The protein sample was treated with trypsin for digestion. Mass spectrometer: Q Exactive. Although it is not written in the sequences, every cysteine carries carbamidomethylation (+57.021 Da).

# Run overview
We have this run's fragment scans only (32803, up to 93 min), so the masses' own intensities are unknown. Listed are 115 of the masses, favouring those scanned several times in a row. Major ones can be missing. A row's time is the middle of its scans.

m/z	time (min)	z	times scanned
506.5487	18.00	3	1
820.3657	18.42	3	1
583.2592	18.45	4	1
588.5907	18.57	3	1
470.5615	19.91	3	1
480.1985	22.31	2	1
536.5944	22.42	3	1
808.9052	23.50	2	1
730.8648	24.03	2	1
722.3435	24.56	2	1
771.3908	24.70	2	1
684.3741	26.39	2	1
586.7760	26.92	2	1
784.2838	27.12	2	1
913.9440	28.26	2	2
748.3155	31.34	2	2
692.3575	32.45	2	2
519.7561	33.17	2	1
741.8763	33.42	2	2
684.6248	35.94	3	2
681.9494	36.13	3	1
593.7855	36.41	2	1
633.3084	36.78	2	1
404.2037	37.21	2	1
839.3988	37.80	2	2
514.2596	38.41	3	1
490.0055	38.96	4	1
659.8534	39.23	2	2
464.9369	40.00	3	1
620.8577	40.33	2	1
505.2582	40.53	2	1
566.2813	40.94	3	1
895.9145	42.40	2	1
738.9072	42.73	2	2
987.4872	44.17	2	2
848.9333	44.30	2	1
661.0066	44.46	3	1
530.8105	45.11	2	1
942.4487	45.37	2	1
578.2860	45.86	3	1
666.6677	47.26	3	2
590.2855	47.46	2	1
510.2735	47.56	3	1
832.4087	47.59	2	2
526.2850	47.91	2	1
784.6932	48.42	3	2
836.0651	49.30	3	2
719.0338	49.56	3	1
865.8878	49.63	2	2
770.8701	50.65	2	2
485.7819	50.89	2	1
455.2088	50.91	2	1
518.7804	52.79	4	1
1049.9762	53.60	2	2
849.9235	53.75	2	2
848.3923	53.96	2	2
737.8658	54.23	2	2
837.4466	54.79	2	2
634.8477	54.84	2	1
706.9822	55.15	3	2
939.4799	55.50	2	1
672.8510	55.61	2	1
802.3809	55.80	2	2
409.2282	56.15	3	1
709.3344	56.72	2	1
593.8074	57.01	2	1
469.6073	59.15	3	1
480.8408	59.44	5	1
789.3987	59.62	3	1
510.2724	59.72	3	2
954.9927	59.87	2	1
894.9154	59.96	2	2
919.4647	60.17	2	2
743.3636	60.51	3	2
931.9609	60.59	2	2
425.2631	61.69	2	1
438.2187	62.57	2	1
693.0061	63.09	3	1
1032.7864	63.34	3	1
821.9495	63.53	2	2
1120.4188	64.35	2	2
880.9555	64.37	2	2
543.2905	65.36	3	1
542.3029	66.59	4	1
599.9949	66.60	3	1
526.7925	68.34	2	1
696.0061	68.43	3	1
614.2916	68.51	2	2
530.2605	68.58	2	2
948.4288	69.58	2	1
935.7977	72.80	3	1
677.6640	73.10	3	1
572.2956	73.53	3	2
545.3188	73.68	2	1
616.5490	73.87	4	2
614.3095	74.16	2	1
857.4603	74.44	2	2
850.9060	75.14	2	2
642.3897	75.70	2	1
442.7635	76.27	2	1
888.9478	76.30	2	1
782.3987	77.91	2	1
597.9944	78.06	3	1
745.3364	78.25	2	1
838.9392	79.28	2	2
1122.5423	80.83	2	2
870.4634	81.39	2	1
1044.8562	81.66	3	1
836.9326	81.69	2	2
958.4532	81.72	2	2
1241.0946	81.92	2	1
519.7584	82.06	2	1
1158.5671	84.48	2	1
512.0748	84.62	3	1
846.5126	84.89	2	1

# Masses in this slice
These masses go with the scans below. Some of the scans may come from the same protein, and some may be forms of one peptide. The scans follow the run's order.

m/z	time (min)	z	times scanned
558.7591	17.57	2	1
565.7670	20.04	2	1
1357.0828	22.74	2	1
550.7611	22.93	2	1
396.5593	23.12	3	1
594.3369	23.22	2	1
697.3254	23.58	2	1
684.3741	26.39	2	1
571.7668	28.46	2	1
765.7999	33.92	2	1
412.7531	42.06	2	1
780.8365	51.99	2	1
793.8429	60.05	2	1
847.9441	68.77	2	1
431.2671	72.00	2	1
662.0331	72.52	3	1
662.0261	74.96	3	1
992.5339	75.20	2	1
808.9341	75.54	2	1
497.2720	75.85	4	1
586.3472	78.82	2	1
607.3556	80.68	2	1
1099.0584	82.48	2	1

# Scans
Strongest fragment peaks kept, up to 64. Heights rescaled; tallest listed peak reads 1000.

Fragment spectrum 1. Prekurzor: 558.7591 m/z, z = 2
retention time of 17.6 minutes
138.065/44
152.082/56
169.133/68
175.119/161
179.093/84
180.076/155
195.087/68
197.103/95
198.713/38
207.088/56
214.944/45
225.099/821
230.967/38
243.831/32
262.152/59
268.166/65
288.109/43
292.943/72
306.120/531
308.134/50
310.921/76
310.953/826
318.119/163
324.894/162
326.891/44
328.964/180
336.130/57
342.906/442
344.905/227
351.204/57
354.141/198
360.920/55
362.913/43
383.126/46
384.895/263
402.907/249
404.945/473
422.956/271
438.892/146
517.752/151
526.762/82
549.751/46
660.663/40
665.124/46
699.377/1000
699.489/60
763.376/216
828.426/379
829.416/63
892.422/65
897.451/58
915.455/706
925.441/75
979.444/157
Assignments: y1 +R = 175.119, y2 +S = 262.152, y7 = 763.376, y8 +E = 892.422, y9 +S = 979.444, b2 +HS = 225.099, b3 +E = 354.141, y7-CH4SO = 699.377, y8-CH4SO = 828.426, y9-CH4SO = 915.455, b2-H2O = 207.088, b3-H2O = 336.130, a2 = 197.103, p-CH4SO 2+ = 526.762, p-H2O 2+ = 549.751
Rank 1: HSEPVAM(+15.99)SSR
Confidence: 99%

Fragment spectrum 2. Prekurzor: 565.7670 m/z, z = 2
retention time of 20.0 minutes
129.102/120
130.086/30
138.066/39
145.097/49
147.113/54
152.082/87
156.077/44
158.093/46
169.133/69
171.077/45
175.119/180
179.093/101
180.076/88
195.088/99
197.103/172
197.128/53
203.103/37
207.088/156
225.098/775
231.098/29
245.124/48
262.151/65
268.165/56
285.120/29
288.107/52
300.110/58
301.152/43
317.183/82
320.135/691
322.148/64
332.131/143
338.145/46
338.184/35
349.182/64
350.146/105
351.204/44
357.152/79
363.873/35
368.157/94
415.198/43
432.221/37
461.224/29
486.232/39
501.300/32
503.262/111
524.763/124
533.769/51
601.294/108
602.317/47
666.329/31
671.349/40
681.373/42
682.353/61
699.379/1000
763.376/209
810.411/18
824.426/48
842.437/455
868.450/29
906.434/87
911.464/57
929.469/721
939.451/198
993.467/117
Relative to scan 1, this peptide measures about 14.02 Da heavier. Recurring here: that scan's b2, y1, y2 and y7. Moved by the same mass: scan 1's b3 to 368.157, y8 to 906.434, y9 to 993.467.
Assignments: y1 +R = 175.119, y2 +S = 262.151, y3 +S = 349.182, y6 +VAM(+15.99) = 666.329, y7 +P = 763.376, y8 +E(+14.02) = 906.434, y9 +S = 993.467, b2 +HS = 225.098, b3 +E(+14.02) = 368.157, y1-NH3 = 158.093, y2-NH3 = 245.124, y4-CH4SO = 432.221, y7-CH4SO = 699.379, y8-CH4SO = 842.437, y9-CH4SO = 929.469, b2-H2O = 207.088, b3-H2O = 350.146, a2 = 197.103, p-CH4SO 2+ = 533.769, internal PVA = 268.165, internal PVAM(+15.99) = 415.198
Rank 1: HSE(+14.02)PVAM(+15.99)SSR
Confidence: 90%

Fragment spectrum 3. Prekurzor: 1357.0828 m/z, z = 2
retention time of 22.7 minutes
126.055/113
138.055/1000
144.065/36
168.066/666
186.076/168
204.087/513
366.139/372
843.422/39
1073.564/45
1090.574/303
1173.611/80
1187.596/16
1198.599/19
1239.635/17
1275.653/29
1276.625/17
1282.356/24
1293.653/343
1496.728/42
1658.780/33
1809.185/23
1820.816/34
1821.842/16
Assignments: -
Rank 1: unassigned

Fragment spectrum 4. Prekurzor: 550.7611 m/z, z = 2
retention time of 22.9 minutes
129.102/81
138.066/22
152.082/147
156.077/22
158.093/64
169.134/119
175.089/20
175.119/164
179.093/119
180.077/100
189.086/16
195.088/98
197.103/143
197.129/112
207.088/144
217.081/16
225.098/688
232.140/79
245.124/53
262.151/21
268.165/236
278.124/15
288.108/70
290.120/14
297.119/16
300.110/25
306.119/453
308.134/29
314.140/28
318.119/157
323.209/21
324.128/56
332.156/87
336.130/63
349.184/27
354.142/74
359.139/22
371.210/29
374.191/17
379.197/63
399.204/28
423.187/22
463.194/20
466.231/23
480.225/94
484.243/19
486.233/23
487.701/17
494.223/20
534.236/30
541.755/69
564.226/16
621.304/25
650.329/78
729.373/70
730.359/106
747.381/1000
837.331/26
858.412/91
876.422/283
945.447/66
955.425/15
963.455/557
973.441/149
Compared with scan 1, the neutral mass is about 16.00 Da lighter. Recurring here: scan 1's b2, b3, y1 and y2. Shifted by that mass: scan 1's y7 to 747.381, y8 to 876.422, y9 to 963.455.
Assignments: y1 +R = 175.119, y2 +S = 262.151, y3 +S = 349.184, y4 +M = 480.225, y6 +VA = 650.329, y7 +P = 747.381, y7 2+ = 374.191, y8 +E = 876.422, y9 +S = 963.455, b2 +HS = 225.098, b3 +E = 354.142, b6 +PVA = 621.304, y1-NH3 = 158.093, y2-NH3 = 245.124, y3-NH3 = 332.156, y4-NH3 = 463.194, y5-NH3 = 534.236, y7-H2O = 729.373, y7-NH3 = 730.359, y8-H2O = 858.412, y9-H2O = 945.447, b2-H2O = 207.088, b3-H2O = 336.130, a2 = 197.103, p-H2O 2+ = 541.755, internal PV-CO = 169.134, internal SE-CO = 189.086, internal PV = 197.129, internal SE = 217.081, internal PVA = 268.165, internal PVAM = 399.204
Rank 1: HSEPVAMSSR
Confidence: 99%

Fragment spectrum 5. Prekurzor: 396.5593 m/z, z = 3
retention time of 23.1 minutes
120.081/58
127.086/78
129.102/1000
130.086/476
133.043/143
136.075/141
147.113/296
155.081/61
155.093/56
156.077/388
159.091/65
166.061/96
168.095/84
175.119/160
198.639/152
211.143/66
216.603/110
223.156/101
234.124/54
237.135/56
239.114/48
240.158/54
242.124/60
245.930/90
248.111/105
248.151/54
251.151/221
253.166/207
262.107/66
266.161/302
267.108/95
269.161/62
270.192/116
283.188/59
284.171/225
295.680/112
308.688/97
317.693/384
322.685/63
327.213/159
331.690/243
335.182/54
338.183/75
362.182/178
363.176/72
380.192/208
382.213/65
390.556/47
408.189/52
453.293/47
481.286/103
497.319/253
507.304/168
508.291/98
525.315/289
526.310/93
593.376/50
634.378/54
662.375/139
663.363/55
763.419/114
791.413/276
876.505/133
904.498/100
Assignments: y1 +K = 147.113, y2 +H = 284.171, y5 +HEL = 663.363, b2 +IR = 270.192, b3 +G = 327.213, b5 +PT = 525.315, b6 +H = 662.375, b6 2+ = 331.690, b7 +E = 791.413, b8 +L = 904.498, y1-H2O = 129.102, y1-NH3 = 130.086, y2-H2O = 266.161, b2-NH3 = 253.166, b2-NH3 2+ = 127.086, b5-H2O = 507.304, b5-NH3 = 508.291, b6-H2O 2+ = 322.685, a5 = 497.319, a6 = 634.378, a7 = 763.419, a8 = 876.505, p-H2O 3+ = 390.556, internal HEL-H2O = 362.182, internal HEL = 380.192
Rank 1: IRGPTHELHK
Confidence: 99%

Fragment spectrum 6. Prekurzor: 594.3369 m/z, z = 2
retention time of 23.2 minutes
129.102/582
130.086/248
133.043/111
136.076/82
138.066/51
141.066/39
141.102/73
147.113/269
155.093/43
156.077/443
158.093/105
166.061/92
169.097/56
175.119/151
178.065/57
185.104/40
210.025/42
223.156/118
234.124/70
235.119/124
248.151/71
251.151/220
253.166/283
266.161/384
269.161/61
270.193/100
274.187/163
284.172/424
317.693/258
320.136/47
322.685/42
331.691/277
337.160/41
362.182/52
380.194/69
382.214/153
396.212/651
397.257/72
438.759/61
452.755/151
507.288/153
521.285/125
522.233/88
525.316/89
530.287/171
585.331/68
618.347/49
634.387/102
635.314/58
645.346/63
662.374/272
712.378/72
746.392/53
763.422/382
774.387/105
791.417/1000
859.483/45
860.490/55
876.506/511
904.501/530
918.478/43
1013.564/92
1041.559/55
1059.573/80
Same neutral mass as scan 5, at another charge and at about the same time. The peaks in common include that scan's b2, b5, b6, b6 2+, b7, b8, y1 and y2.
Assignments: y1 +K = 147.113, y2 +H = 284.172, y3 +L = 397.257, y8 = 918.478, b2 +IR = 270.193, b5 +GPT = 525.316, b6 +H = 662.374, b6 2+ = 331.691, b7 +E = 791.417, b7 2+ = 396.212, b8 +L = 904.501, b8 2+ = 452.755, b9 +H = 1041.559, b9 2+ = 521.285, y1-H2O = 129.102, y1-NH3 = 130.086, y2-H2O = 266.161, y6-H2O = 746.392, b2-NH3 = 253.166, b6-NH3 = 645.346, b6-H2O 2+ = 322.685, b7-NH3 = 774.387, a7 = 763.422, a8 = 876.506, a9 = 1013.564, p-H2O 2+ = 585.331, internal LH-CO = 223.156, internal LH = 251.151, internal HEL-H2O = 362.182, internal HEL = 380.194
Rank 1: IRGPTHELHK
Confidence: 99%

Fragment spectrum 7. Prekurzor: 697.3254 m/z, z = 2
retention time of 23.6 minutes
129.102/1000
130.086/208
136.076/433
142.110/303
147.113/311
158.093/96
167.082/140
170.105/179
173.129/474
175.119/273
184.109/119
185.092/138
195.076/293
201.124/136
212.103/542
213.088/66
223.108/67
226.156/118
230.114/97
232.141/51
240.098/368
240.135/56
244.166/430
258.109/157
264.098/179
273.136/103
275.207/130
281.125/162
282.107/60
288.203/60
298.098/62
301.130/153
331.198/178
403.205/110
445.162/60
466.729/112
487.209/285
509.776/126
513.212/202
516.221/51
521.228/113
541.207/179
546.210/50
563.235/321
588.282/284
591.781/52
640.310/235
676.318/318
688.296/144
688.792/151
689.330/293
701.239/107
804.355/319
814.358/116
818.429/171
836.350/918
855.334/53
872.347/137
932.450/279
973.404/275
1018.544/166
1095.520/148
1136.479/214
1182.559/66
Assignments: y1 +K = 147.113, y2 +P = 244.166, y3 +S = 331.198, y5 +PC = 588.282, y6 +T = 689.330, y7 +N(+0.98) = 804.355, y8 +K = 932.450, y8 2+ = 466.729, y9 +Y = 1095.520, y10 +S = 1182.559, y10 2+ = 591.781, y11 2+ +P = 640.310, b2 +NP = 212.103, y1-H2O = 129.102, y1-NH3 = 130.086, y2-H2O = 226.156, b2-NH3 = 195.076, b3-H2O = 281.125, b3-NH3 = 282.107, b6-NH3 = 688.296, a2 = 184.109, imm. Y = 136.076
Rank 1: NPSYKN(+0.98)TPCSPK
Confidence: 99%

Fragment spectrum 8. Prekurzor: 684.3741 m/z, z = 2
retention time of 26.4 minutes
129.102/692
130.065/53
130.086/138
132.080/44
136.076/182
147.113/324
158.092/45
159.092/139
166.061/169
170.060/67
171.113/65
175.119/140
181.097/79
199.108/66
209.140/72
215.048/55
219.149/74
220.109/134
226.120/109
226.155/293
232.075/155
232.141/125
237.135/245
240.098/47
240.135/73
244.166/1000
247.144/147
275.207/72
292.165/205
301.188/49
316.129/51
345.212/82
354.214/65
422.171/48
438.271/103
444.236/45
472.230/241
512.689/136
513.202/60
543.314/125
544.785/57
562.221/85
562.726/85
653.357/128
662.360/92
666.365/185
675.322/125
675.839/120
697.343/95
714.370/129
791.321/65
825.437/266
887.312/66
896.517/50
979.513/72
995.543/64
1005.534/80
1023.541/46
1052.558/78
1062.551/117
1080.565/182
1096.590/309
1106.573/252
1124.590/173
Assignments: y1 +K = 147.113, y2 +P = 244.166, y3 +T = 345.212, y5 +PT = 543.314, y8 +PQK = 896.517, b2 +WE = 316.129, b3 +R = 472.230, b5 +PQ = 697.343, b6 +K = 825.437, b8 +PT = 1023.541, b9 +T = 1124.590, y1-H2O = 129.102, y1-NH3 = 130.086, y2-H2O = 226.155, b8-H2O = 1005.534, b9-H2O = 1106.573, a3 = 444.236, a8 = 995.543, a9 = 1096.590, internal PQK = 354.214, internal PQKPTT = 653.357, imm. W = 159.092
Rank 1: WERPQKPTTPK
Confidence: 99%

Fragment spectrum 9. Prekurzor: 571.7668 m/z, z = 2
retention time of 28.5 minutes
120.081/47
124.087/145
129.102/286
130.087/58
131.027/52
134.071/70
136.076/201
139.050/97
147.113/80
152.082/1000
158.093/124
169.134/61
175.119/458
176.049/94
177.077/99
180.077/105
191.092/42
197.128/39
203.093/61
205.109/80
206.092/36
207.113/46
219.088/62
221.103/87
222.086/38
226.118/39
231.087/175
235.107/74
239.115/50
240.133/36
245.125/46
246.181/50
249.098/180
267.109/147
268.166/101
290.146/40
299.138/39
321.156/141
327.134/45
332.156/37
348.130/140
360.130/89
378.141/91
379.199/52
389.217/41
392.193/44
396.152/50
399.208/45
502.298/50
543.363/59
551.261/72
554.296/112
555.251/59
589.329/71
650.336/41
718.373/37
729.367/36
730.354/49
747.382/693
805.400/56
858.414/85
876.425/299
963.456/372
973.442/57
Relative to scan 4, the neutral mass is about 42.01 Da heavier. Recurring here: that scan's y1, y6, y7, y8 and y9. Moved by the same mass: scan 4's b2 to 267.109, b3 to 396.152.
Assignments: y1 +R = 175.119, y5 = 551.261, y6 +V = 650.336, y7 +P = 747.382, y8 +E = 876.425, y9 +S = 963.456, b1 +(+42.01)-H = 180.077, b2 +S = 267.109, b3 +E = 396.152, b6 2+ +PVA = 332.156, y1-NH3 = 158.093, y2-NH3 = 245.125, y7-H2O = 729.367, y7-NH3 = 730.354, y8-H2O = 858.414, b2-H2O = 249.098, b3-H2O = 378.141, a1 = 152.082, a2 = 239.115, internal PV-CO = 169.134, internal PV = 197.128, internal PVA = 268.166, internal PVAM = 399.208
Rank 1: (+42.01)-HSEPVAMSSR
Confidence: 85%
Other possibilities: other (15%)

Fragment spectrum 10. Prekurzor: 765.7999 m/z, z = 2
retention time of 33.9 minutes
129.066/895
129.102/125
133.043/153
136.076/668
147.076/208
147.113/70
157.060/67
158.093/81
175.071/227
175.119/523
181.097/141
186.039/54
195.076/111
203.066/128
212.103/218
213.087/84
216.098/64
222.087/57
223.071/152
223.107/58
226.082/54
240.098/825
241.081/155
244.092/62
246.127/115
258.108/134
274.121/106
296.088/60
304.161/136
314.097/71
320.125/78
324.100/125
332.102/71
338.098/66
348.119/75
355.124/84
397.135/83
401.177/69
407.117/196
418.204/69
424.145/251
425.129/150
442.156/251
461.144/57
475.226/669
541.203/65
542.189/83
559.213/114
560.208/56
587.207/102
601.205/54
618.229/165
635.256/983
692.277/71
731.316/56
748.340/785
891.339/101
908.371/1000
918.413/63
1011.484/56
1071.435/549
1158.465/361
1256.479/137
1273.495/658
Assignments: y1 +R = 175.119, y2 +E = 304.161, y3 +N = 418.204, y4 +G = 475.226, y5 +C = 635.256, y6 +L = 748.340, y7 +C = 908.371, y8 +Y = 1071.435, y9 +S = 1158.465, y10 +D = 1273.495, b2 +EQ = 258.108, y1-NH3 = 158.093, y3-NH3 = 401.177, y5-NH3 = 618.229, y6-NH3 = 731.316, y7-NH3 = 891.339, y11-H2O 2+ = 692.277, b2-H2O = 240.098, b2-NH3 = 241.081, b3-H2O = 355.124, b4-H2O = 442.156, internal DS-CO = 175.071, internal DS = 203.066, internal QD-CO = 216.098, internal QD = 244.092, internal CL-CO = 246.127, internal CL = 274.121, internal YC = 324.100, internal CGN = 332.102, internal CGNE = 461.144, imm. C(cam) = 133.043, imm. Y = 136.076
Rank 1: EQDSYCLCGNER
Confidence: 99%

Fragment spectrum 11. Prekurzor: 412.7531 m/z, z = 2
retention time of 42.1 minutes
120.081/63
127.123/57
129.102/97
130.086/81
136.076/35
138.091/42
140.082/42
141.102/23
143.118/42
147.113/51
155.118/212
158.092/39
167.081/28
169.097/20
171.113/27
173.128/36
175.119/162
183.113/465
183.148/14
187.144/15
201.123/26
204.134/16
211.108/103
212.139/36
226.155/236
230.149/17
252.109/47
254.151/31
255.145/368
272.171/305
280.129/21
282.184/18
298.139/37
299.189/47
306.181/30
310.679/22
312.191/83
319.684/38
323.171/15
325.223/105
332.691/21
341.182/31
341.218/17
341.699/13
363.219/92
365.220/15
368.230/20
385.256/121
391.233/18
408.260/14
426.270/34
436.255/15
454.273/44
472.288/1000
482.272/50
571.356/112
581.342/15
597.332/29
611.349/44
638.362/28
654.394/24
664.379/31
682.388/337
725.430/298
Assignments: y1 +R = 175.119, y2 +P = 272.171, b2 +KP = 226.155, b4 +EV = 454.273, y1-NH3 = 158.092, y2-NH3 = 255.145, y5-H2O = 581.342, b4-H2O = 436.255, a4 = 426.270
Rank 1: KPEVVPR
Confidence: 35%
Other possibilities: other (65%)

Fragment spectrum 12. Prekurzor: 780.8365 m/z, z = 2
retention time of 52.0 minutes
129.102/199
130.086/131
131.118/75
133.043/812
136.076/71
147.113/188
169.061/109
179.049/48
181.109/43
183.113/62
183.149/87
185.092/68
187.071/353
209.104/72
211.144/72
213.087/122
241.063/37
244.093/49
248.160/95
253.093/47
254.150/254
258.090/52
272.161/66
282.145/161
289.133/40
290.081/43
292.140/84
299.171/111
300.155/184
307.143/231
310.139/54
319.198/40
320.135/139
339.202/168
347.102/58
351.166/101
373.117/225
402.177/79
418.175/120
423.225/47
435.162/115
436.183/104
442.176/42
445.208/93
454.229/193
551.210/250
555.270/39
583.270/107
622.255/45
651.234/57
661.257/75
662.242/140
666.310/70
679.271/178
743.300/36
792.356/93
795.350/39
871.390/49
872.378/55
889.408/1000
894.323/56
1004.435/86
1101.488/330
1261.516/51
Assignments: y1 +K = 147.113, y2 +C = 307.143, y3 +E = 436.183, y4 +D = 551.210, y5 +Q = 679.271, y6 +L = 792.356, y7 +P = 889.408, y7 2+ = 445.208, y8 +D = 1004.435, y9 +P = 1101.488, y10 +C = 1261.516, b2 +EG = 187.071, b3 +I = 300.155, y1-H2O = 129.102, y1-NH3 = 130.086, y2-H2O = 289.133, y3-H2O = 418.175, y5-H2O = 661.257, y5-NH3 = 662.242, y7-H2O = 871.390, y7-NH3 = 872.378, y10-H2O 2+ = 622.255, b2-H2O = 169.061, b3-H2O = 282.145, b4-H2O = 442.176, a3 = 272.161, internal PL-CO = 183.149, internal PD-CO = 185.092, internal PL = 211.144, internal PD = 213.087, internal QD = 244.093, internal CP = 258.090, internal EC = 290.081, internal PDP = 310.139, internal PLQ = 339.202, internal CPD = 373.117, internal PDPL = 423.225, internal DPLQ = 454.229, internal PLQDE = 583.270, internal PDPLQD = 666.310, internal PLQDEC = 743.300, imm. C(cam) = 133.043
Rank 1: EGICPDPLQDECK
Confidence: 99%

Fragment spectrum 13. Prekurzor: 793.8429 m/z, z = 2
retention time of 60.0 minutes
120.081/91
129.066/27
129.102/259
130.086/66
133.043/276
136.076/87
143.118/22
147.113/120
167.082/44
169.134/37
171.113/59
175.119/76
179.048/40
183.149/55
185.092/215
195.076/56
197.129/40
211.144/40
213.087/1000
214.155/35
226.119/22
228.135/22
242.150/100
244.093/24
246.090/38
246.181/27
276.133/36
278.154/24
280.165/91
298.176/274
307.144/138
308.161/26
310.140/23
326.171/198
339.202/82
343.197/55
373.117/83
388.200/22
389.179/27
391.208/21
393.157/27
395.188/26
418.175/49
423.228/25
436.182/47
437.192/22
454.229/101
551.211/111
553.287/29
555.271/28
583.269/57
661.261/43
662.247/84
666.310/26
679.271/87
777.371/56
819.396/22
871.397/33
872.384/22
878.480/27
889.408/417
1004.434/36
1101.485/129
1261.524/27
Relative to scan 12, this peptide measures about 26.01 Da heavier. The peaks in common include scan 12's y2, y3, y4, y5, y7, y8, y9 and y10. Shifted by that mass: scan 12's b2 to 213.087, b3 to 326.171.
Assignments: y1 +K = 147.113, y2 +C = 307.144, y3 +E = 436.182, y4 +D = 551.211, y5 +Q = 679.271, y7 +PL = 889.408, y8 +D = 1004.434, y9 +P = 1101.485, y10 +C = 1261.524, b2 +(+26.02)-EG = 213.087, b3 +I = 326.171, y1-H2O = 129.102, y1-NH3 = 130.086, y3-H2O = 418.175, y5-H2O = 661.261, y5-NH3 = 662.247, y7-H2O = 871.397, y7-NH3 = 872.384, b2-H2O = 195.076, b3-H2O = 308.161, a2 = 185.092, a3 = 298.176, internal GI-CO = 143.118, internal GI = 171.113, internal PL-CO = 183.149, internal PL = 211.144, internal LQ-CO = 214.155, internal LQ = 242.150, internal QD = 244.093, internal PDP = 310.140, internal PLQ = 339.202, internal CPD = 373.117, internal DPLQ = 454.229, internal PLQDE = 583.269, internal PDPLQD = 666.310, imm. C(cam) = 133.043
Rank 1: (+26.02)-EGICPDPLQDECK
Confidence: 90%

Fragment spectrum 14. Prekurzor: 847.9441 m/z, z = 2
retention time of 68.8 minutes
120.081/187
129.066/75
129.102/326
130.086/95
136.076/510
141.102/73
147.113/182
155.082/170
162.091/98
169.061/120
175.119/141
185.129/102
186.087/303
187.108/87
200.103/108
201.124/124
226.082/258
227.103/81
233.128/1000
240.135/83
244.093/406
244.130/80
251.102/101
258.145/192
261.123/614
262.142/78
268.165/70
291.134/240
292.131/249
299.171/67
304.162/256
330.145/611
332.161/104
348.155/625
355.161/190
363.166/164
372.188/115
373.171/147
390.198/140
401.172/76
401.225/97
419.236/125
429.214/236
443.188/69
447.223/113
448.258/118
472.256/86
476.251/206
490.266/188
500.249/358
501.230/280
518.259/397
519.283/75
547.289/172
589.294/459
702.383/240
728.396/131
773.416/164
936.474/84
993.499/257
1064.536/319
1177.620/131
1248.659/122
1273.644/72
Assignments: y1 +K = 147.113, y2 +D = 262.142, y3 +Q = 390.198, y5 +AQ = 589.294, y7 +AL = 773.416, y8 +Y = 936.474, y10 +AG = 1064.536, y12 +AI = 1248.659, b2 +PY = 261.123, b3 +S = 348.155, b4 +V = 447.223, b5 +A = 518.259, b7 +IA = 702.383, b10 +GYA = 993.499, b12 +LA = 1177.620, y1-H2O = 129.102, y1-NH3 = 130.086, y2-H2O = 244.130, y3-H2O = 372.188, y3-NH3 = 373.171, y4-NH3 = 501.230, b3-H2O = 330.145, b4-H2O = 429.214, b5-H2O = 500.249, a2 = 233.128, a5 = 490.266, internal AG = 129.066, internal AI = 185.129, internal SV = 187.108, internal AQ = 200.103, internal SVA-H2O = 240.135, internal QD = 244.093, internal YS = 251.102, internal SVA = 258.145, internal AGY = 292.131, internal AGYA = 363.166, internal AQQD = 443.188, imm. Y = 136.076
Rank 1: PYSVAIAGYALAQQDK
Confidence: 99%

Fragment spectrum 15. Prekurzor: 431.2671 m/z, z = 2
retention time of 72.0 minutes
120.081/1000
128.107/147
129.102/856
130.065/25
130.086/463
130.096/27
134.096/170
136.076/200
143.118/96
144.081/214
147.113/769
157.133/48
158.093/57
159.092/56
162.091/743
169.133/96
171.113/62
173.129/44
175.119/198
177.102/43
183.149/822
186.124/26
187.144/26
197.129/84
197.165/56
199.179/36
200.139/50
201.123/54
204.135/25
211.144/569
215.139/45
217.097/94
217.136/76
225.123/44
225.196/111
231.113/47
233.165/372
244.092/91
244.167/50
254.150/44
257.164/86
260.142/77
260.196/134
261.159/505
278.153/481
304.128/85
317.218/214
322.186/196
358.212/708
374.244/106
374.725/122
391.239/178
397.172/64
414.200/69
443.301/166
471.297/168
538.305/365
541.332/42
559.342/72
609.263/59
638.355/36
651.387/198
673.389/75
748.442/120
Assignments: y1 +K = 147.113, y2 +I = 260.196, y3 +M = 391.239, y4 +F = 538.305, y5 +L = 651.387, y6 +P = 748.442, y6 2+ = 374.725, b2 +IP = 211.144, b4 +LF = 471.297, y1-H2O = 129.102, y1-NH3 = 130.086, a2 = 183.149, a4 = 443.301, internal PLF = 358.212, imm. F = 120.081
Rank 1: IPLFMIK
Confidence: 99%

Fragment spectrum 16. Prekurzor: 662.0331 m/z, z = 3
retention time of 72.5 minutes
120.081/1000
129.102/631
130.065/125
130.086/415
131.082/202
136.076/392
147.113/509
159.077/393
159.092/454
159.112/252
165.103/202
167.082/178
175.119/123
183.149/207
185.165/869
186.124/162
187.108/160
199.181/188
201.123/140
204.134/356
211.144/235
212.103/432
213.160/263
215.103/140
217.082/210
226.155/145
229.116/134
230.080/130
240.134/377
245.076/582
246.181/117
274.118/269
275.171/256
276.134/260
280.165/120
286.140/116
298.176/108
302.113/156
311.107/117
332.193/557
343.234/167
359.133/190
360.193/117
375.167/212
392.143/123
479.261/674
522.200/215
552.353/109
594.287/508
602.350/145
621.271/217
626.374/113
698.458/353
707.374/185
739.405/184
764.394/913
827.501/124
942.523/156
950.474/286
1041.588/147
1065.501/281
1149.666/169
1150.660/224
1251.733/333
Assignments: y1 +K = 147.113, y2 +V = 246.181, y6 = 698.458, y7 +E = 827.501, y8 +D = 942.523, y9 +V = 1041.588, y11 +PL = 1251.733, y11 2+ = 626.374, b2 +VL = 213.160, y1-H2O = 129.102, y1-NH3 = 130.086, a2 = 185.165, internal DEF = 392.143, internal PKNLV = 552.353, imm. F = 120.081
Rank 1: VLDEFQPLVDEPKNLVK with an M+1 precursor
Confidence: 99%

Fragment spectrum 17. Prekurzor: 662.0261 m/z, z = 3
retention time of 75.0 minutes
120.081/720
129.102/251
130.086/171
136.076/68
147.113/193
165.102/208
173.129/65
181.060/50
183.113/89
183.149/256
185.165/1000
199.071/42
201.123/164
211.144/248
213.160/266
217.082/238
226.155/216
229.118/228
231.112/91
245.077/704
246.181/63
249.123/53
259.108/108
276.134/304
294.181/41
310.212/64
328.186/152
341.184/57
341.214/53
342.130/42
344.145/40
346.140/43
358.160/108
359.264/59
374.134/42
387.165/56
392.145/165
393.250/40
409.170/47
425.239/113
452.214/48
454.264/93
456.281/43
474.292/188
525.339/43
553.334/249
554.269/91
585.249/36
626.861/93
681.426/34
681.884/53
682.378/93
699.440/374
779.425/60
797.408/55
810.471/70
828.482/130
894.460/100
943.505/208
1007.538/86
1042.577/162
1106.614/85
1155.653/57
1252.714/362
Assignments: y1 +K = 147.113, y2 +V = 246.181, y3 +L = 359.264, y4 +N(+0.98) = 474.292, y6 +PK = 699.440, y7 +E = 828.482, y8 +D = 943.505, y9 +V = 1042.577, y10 +L = 1155.653, y11 +P = 1252.714, y11 2+ = 626.861, b2 +VL = 213.160, b3 +D = 328.186, y1-H2O = 129.102, y1-NH3 = 130.086, y4-H2O = 456.281, y7-H2O = 810.471, y12-H2O 2+ = 681.884, y12-NH3 2+ = 682.378, a2 = 185.165, internal PL-CO = 183.149, internal LD-CO = 201.123, internal PL = 211.144, internal DE-CO = 217.082, internal PK = 226.155, internal LD = 229.118, internal DE = 245.077, internal FQ = 276.134, internal PLV = 310.212, internal PKN(+0.98) = 341.184, internal DEP = 342.130, internal VDE = 344.145, internal LDE = 358.160, internal DEF-H2O = 374.134, internal DEF = 392.145, internal PLVD = 425.239, internal PKN(+0.98)L = 454.264, internal PKN(+0.98)LV = 553.334, imm. F = 120.081
Rank 1: VLDEFQPLVDEPKN(+0.98)LVK
Confidence: 99%

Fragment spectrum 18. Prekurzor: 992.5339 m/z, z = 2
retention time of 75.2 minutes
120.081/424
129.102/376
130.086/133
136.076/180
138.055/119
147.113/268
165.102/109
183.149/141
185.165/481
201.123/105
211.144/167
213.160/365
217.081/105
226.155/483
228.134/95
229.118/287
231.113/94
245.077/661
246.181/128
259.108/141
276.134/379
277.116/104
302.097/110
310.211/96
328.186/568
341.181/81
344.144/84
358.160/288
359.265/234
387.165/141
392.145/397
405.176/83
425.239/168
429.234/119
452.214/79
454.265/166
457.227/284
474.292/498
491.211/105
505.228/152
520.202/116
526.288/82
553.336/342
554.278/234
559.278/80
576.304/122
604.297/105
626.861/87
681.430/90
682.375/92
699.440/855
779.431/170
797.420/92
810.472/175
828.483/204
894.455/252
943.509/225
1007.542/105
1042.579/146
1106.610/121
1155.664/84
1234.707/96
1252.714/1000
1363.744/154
Same neutral mass as scan 17, in a different charge state and at about the same time. Shared peaks include that scan's y4, y6, y7, y8, y9, y10, y11 and y11 2+.
Assignments: y1 +K = 147.113, y2 +V = 246.181, y3 +L = 359.265, y4 +N(+0.98) = 474.292, y6 +PK = 699.440, y7 +E = 828.483, y8 +D = 943.509, y9 +V = 1042.579, y10 +L = 1155.664, y11 +P = 1252.714, y11 2+ = 626.861, b2 +VL = 213.160, b3 +D = 328.186, b4 +E = 457.227, b5 +F = 604.297, y1-H2O = 129.102, y1-NH3 = 130.086, y7-H2O = 810.472, y11-H2O = 1234.707, y12-NH3 = 1363.744, y12-NH3 2+ = 682.375, a2 = 185.165, a4 = 429.234, a5 = 576.304, internal PL-CO = 183.149, internal LD-CO = 201.123, internal PL = 211.144, internal DE-CO = 217.081, internal PK = 226.155, internal LD = 229.118, internal DE = 245.077, internal EF-H2O = 259.108, internal FQ = 276.134, internal EF = 277.116, internal PLV = 310.211, internal PKN(+0.98) = 341.181, internal VDE = 344.144, internal LDE = 358.160, internal EFQ-H2O = 387.165, internal DEF = 392.145, internal EFQ = 405.176, internal PLVD = 425.239, internal PKN(+0.98)L = 454.265, internal LDEF = 505.228, internal DEFQ = 520.202, internal PKN(+0.98)LV = 553.336, internal PLVDE = 554.278, imm. F = 120.081
Rank 1: VLDEFQPLVDEPKN(+0.98)LVK
Confidence: 99%

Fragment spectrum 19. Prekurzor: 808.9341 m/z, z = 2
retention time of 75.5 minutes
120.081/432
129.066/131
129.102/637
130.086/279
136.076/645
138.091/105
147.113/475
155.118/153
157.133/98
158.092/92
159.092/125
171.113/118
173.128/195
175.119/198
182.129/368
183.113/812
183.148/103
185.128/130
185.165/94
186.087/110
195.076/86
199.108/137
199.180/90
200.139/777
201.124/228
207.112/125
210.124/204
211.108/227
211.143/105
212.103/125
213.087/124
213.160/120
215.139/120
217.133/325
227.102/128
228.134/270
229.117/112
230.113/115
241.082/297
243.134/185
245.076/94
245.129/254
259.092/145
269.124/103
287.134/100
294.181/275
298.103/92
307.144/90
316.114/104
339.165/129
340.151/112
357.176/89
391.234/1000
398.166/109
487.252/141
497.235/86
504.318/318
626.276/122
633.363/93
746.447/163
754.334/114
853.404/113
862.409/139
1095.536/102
Assignments: y1 +K = 147.113, y2 +F = 294.181, y3 +P = 391.234, y4 +L = 504.318, y5 +E = 633.363, y6 +L = 746.447, b2 +QV = 228.134, b3 +E = 357.176, y1-H2O = 129.102, y1-NH3 = 130.086, b2-H2O = 210.124, b2-NH3 = 211.108, b3-H2O = 339.165, b3-NH3 = 340.151, b6-H2O = 626.276, b7-H2O = 754.334, b8-H2O = 853.404, b10-H2O = 1095.536, a2 = 200.139, internal GTQ-H2O = 269.124, internal GTQ = 287.134, internal EEG-H2O = 298.103, internal EEG = 316.114, internal ELPF = 487.252, imm. F = 120.081
Rank 1: QVEEGTQVLELPFK
Confidence: 99%

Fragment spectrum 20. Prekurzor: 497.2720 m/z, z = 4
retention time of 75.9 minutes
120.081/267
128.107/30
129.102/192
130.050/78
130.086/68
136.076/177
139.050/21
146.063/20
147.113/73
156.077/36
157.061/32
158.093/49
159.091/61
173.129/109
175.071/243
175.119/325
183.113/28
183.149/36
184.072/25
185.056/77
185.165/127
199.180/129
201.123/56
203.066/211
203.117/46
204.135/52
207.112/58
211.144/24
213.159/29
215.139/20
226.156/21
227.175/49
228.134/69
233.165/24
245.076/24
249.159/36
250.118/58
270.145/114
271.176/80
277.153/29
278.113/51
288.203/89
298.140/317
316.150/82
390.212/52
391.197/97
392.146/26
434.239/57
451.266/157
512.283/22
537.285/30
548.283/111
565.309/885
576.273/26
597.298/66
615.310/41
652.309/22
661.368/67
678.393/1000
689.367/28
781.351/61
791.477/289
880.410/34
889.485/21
Assignments: y1 +K = 147.113, y3 2+ +FL = 204.135, b5 = 615.310, y1-H2O = 129.102, y1-NH3 = 130.086, b5-H2O = 597.298, imm. F = 120.081
Rank 1: ETRLDIAGSLEGHLSFLK
Confidence: 55%
Other possibilities: other (45%)

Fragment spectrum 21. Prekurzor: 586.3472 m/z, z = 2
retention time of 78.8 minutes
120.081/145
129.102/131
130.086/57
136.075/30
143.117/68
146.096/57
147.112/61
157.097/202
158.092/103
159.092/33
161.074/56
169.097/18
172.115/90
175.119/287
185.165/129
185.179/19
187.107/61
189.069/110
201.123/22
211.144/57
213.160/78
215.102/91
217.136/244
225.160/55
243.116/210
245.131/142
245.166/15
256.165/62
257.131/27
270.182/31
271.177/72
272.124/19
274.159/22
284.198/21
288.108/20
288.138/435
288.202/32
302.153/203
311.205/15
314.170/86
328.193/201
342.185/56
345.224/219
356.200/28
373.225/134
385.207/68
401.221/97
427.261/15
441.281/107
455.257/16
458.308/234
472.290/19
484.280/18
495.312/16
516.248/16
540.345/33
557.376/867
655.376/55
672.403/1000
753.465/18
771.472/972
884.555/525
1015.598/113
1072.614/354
Assignments: y1 +R = 175.119, y2 +L = 288.202, y3 +G = 345.224, y4 +L = 458.308, y5 +V = 557.376, y6 +D = 672.403, y7 +V = 771.472, y8 +L = 884.555, y9 +M = 1015.598, y10 +G = 1072.614, b2 +VG = 157.097, b3 +M = 288.138, b4 +L = 401.221, y1-NH3 = 158.092, y2-NH3 = 271.177, y4-NH3 = 441.281, y5-NH3 = 540.345, y6-NH3 = 655.376, y7-H2O = 753.465, a2 = 129.102, a4 = 373.225, internal GM-CO = 161.074, internal LV-CO = 185.165, internal VD-CO = 187.107, internal GM = 189.069, internal LV = 213.160, internal VD = 215.102, internal ML-CO = 217.136, internal ML = 245.131, internal VLG = 270.182, internal LGL = 284.198, internal GML = 302.153, internal VDV = 314.170, internal DVLG = 385.207
Rank 1: VGMLVDVLGLR
Confidence: 99%

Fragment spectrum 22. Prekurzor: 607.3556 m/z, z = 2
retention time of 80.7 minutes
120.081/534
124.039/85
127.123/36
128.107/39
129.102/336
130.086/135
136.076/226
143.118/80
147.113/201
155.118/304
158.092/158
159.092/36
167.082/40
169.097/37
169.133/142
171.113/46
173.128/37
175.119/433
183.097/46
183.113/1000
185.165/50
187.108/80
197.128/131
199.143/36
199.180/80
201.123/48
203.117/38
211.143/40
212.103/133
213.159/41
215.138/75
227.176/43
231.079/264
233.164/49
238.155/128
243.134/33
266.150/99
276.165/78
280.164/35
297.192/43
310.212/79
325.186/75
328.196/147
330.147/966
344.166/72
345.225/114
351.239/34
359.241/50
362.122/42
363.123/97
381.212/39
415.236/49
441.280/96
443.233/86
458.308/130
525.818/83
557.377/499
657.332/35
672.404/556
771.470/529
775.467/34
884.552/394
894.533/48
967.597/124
Against scan 21, the neutral mass is about 42.02 Da heavier. The peaks in common include that scan's y1, y3, y4, y5, y6, y7 and y8. Shifted by that mass: that scan's b3 to 330.147, b4 to 443.233.
Assignments: y1 +R = 175.119, y3 +GL = 345.225, y4 +L = 458.308, y5 +V = 557.377, y6 +D = 672.404, y7 +V = 771.470, y8 +L = 884.552, b2 +(+26.02)-VG = 183.113, b3 +M(+15.99) = 330.147, b4 +L = 443.233, b6 +VD = 657.332, y1-NH3 = 158.092, y3-NH3 = 328.196, y4-NH3 = 441.280, y9-CH4SO = 967.597, b3-CH4SO = 266.150, a2 = 155.118, a4 = 415.236, internal LG-CO = 143.118, internal LG = 171.113, internal LV-CO = 185.165, internal LV = 213.159
Rank 1: (+26.02)-VGM(+15.99)LVDVLGLR
Confidence: 90%

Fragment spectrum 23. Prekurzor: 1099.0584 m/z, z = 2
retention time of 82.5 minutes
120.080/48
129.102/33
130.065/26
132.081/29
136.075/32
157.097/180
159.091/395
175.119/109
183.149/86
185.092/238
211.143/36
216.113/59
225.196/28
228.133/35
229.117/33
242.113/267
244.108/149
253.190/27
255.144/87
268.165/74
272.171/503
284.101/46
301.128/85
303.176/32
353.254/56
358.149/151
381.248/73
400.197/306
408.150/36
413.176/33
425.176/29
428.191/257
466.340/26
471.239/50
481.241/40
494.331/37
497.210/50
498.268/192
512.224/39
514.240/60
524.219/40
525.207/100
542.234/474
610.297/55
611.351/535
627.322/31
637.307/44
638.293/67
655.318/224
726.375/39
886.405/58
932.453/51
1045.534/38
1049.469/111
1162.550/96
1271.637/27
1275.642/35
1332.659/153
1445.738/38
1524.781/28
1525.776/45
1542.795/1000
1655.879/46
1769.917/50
Assignments: y1 +R = 175.119, y2 +P = 272.171, y4 +PE = 498.268, y5 +L = 611.351, y6 +D = 726.375, y7 +C = 886.405, y8 +Y = 1049.469, y9 +L = 1162.550, y10 +L = 1275.642, y11 +G = 1332.659, y12 +I = 1445.738, y13 +P = 1542.795, y14 +I = 1655.879, y15 +N = 1769.917, b2 +(+26.02)-SA = 185.092, b3 +G = 242.113, b4 +W = 428.191, b5 +N = 542.234, b6 +I = 655.318, y2-NH3 = 255.144, y4-NH3 = 481.241, y13-H2O = 1524.781, y13-NH3 = 1525.776, b5-H2O = 524.219, b5-NH3 = 525.207, b6-H2O = 637.307, b6-NH3 = 638.293, a2 = 157.097, a4 = 400.197, a5 = 514.240, a6 = 627.322, internal IP-CO = 183.149, internal IP = 211.143, internal GW-CO = 216.113, internal NI = 228.133, internal DL = 229.117, internal GW = 244.108, internal PIG = 268.165, internal WN = 301.128, internal GWN = 358.149, internal IPIG = 381.248, internal PIGLL = 494.331, imm. Y = 136.075, imm. W = 159.091
Rank 1: (+26.02)-SAGWNIPIGLLYCDLPEPR
Confidence: 80%
Other possibilities: other (20%)

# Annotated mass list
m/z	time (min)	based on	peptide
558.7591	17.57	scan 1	HSEPVAM(+15.99)SSR
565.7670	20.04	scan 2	HSE(+14.02)PVAM(+15.99)SSR
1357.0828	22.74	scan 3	not assigned
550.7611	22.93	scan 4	HSEPVAMSSR
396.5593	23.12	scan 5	IRGPTHELHK
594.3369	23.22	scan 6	IRGPTHELHK
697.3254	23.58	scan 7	NPSYKN(+0.98)TPCSPK
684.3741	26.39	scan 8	WERPQKPTTPK
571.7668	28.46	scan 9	(+42.01)-HSEPVAMSSR
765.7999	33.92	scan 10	EQDSYCLCGNER
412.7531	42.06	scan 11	KPEVVPR (only a guess)
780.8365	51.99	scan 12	EGICPDPLQDECK
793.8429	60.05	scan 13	(+26.02)-EGICPDPLQDECK
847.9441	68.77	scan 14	PYSVAIAGYALAQQDK
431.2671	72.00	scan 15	IPLFMIK
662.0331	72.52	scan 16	VLDEFQPLVDEPKNLVK with an M+1 precursor
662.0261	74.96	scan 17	VLDEFQPLVDEPKN(+0.98)LVK
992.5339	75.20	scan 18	VLDEFQPLVDEPKN(+0.98)LVK
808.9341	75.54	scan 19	QVEEGTQVLELPFK
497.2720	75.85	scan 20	ETRLDIAGSLEGHLSFLK (uncertain)
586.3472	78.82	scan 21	VGMLVDVLGLR
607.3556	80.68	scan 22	(+26.02)-VGM(+15.99)LVDVLGLR
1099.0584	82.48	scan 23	(+26.02)-SAGWNIPIGLLYCDLPEPR (uncertain)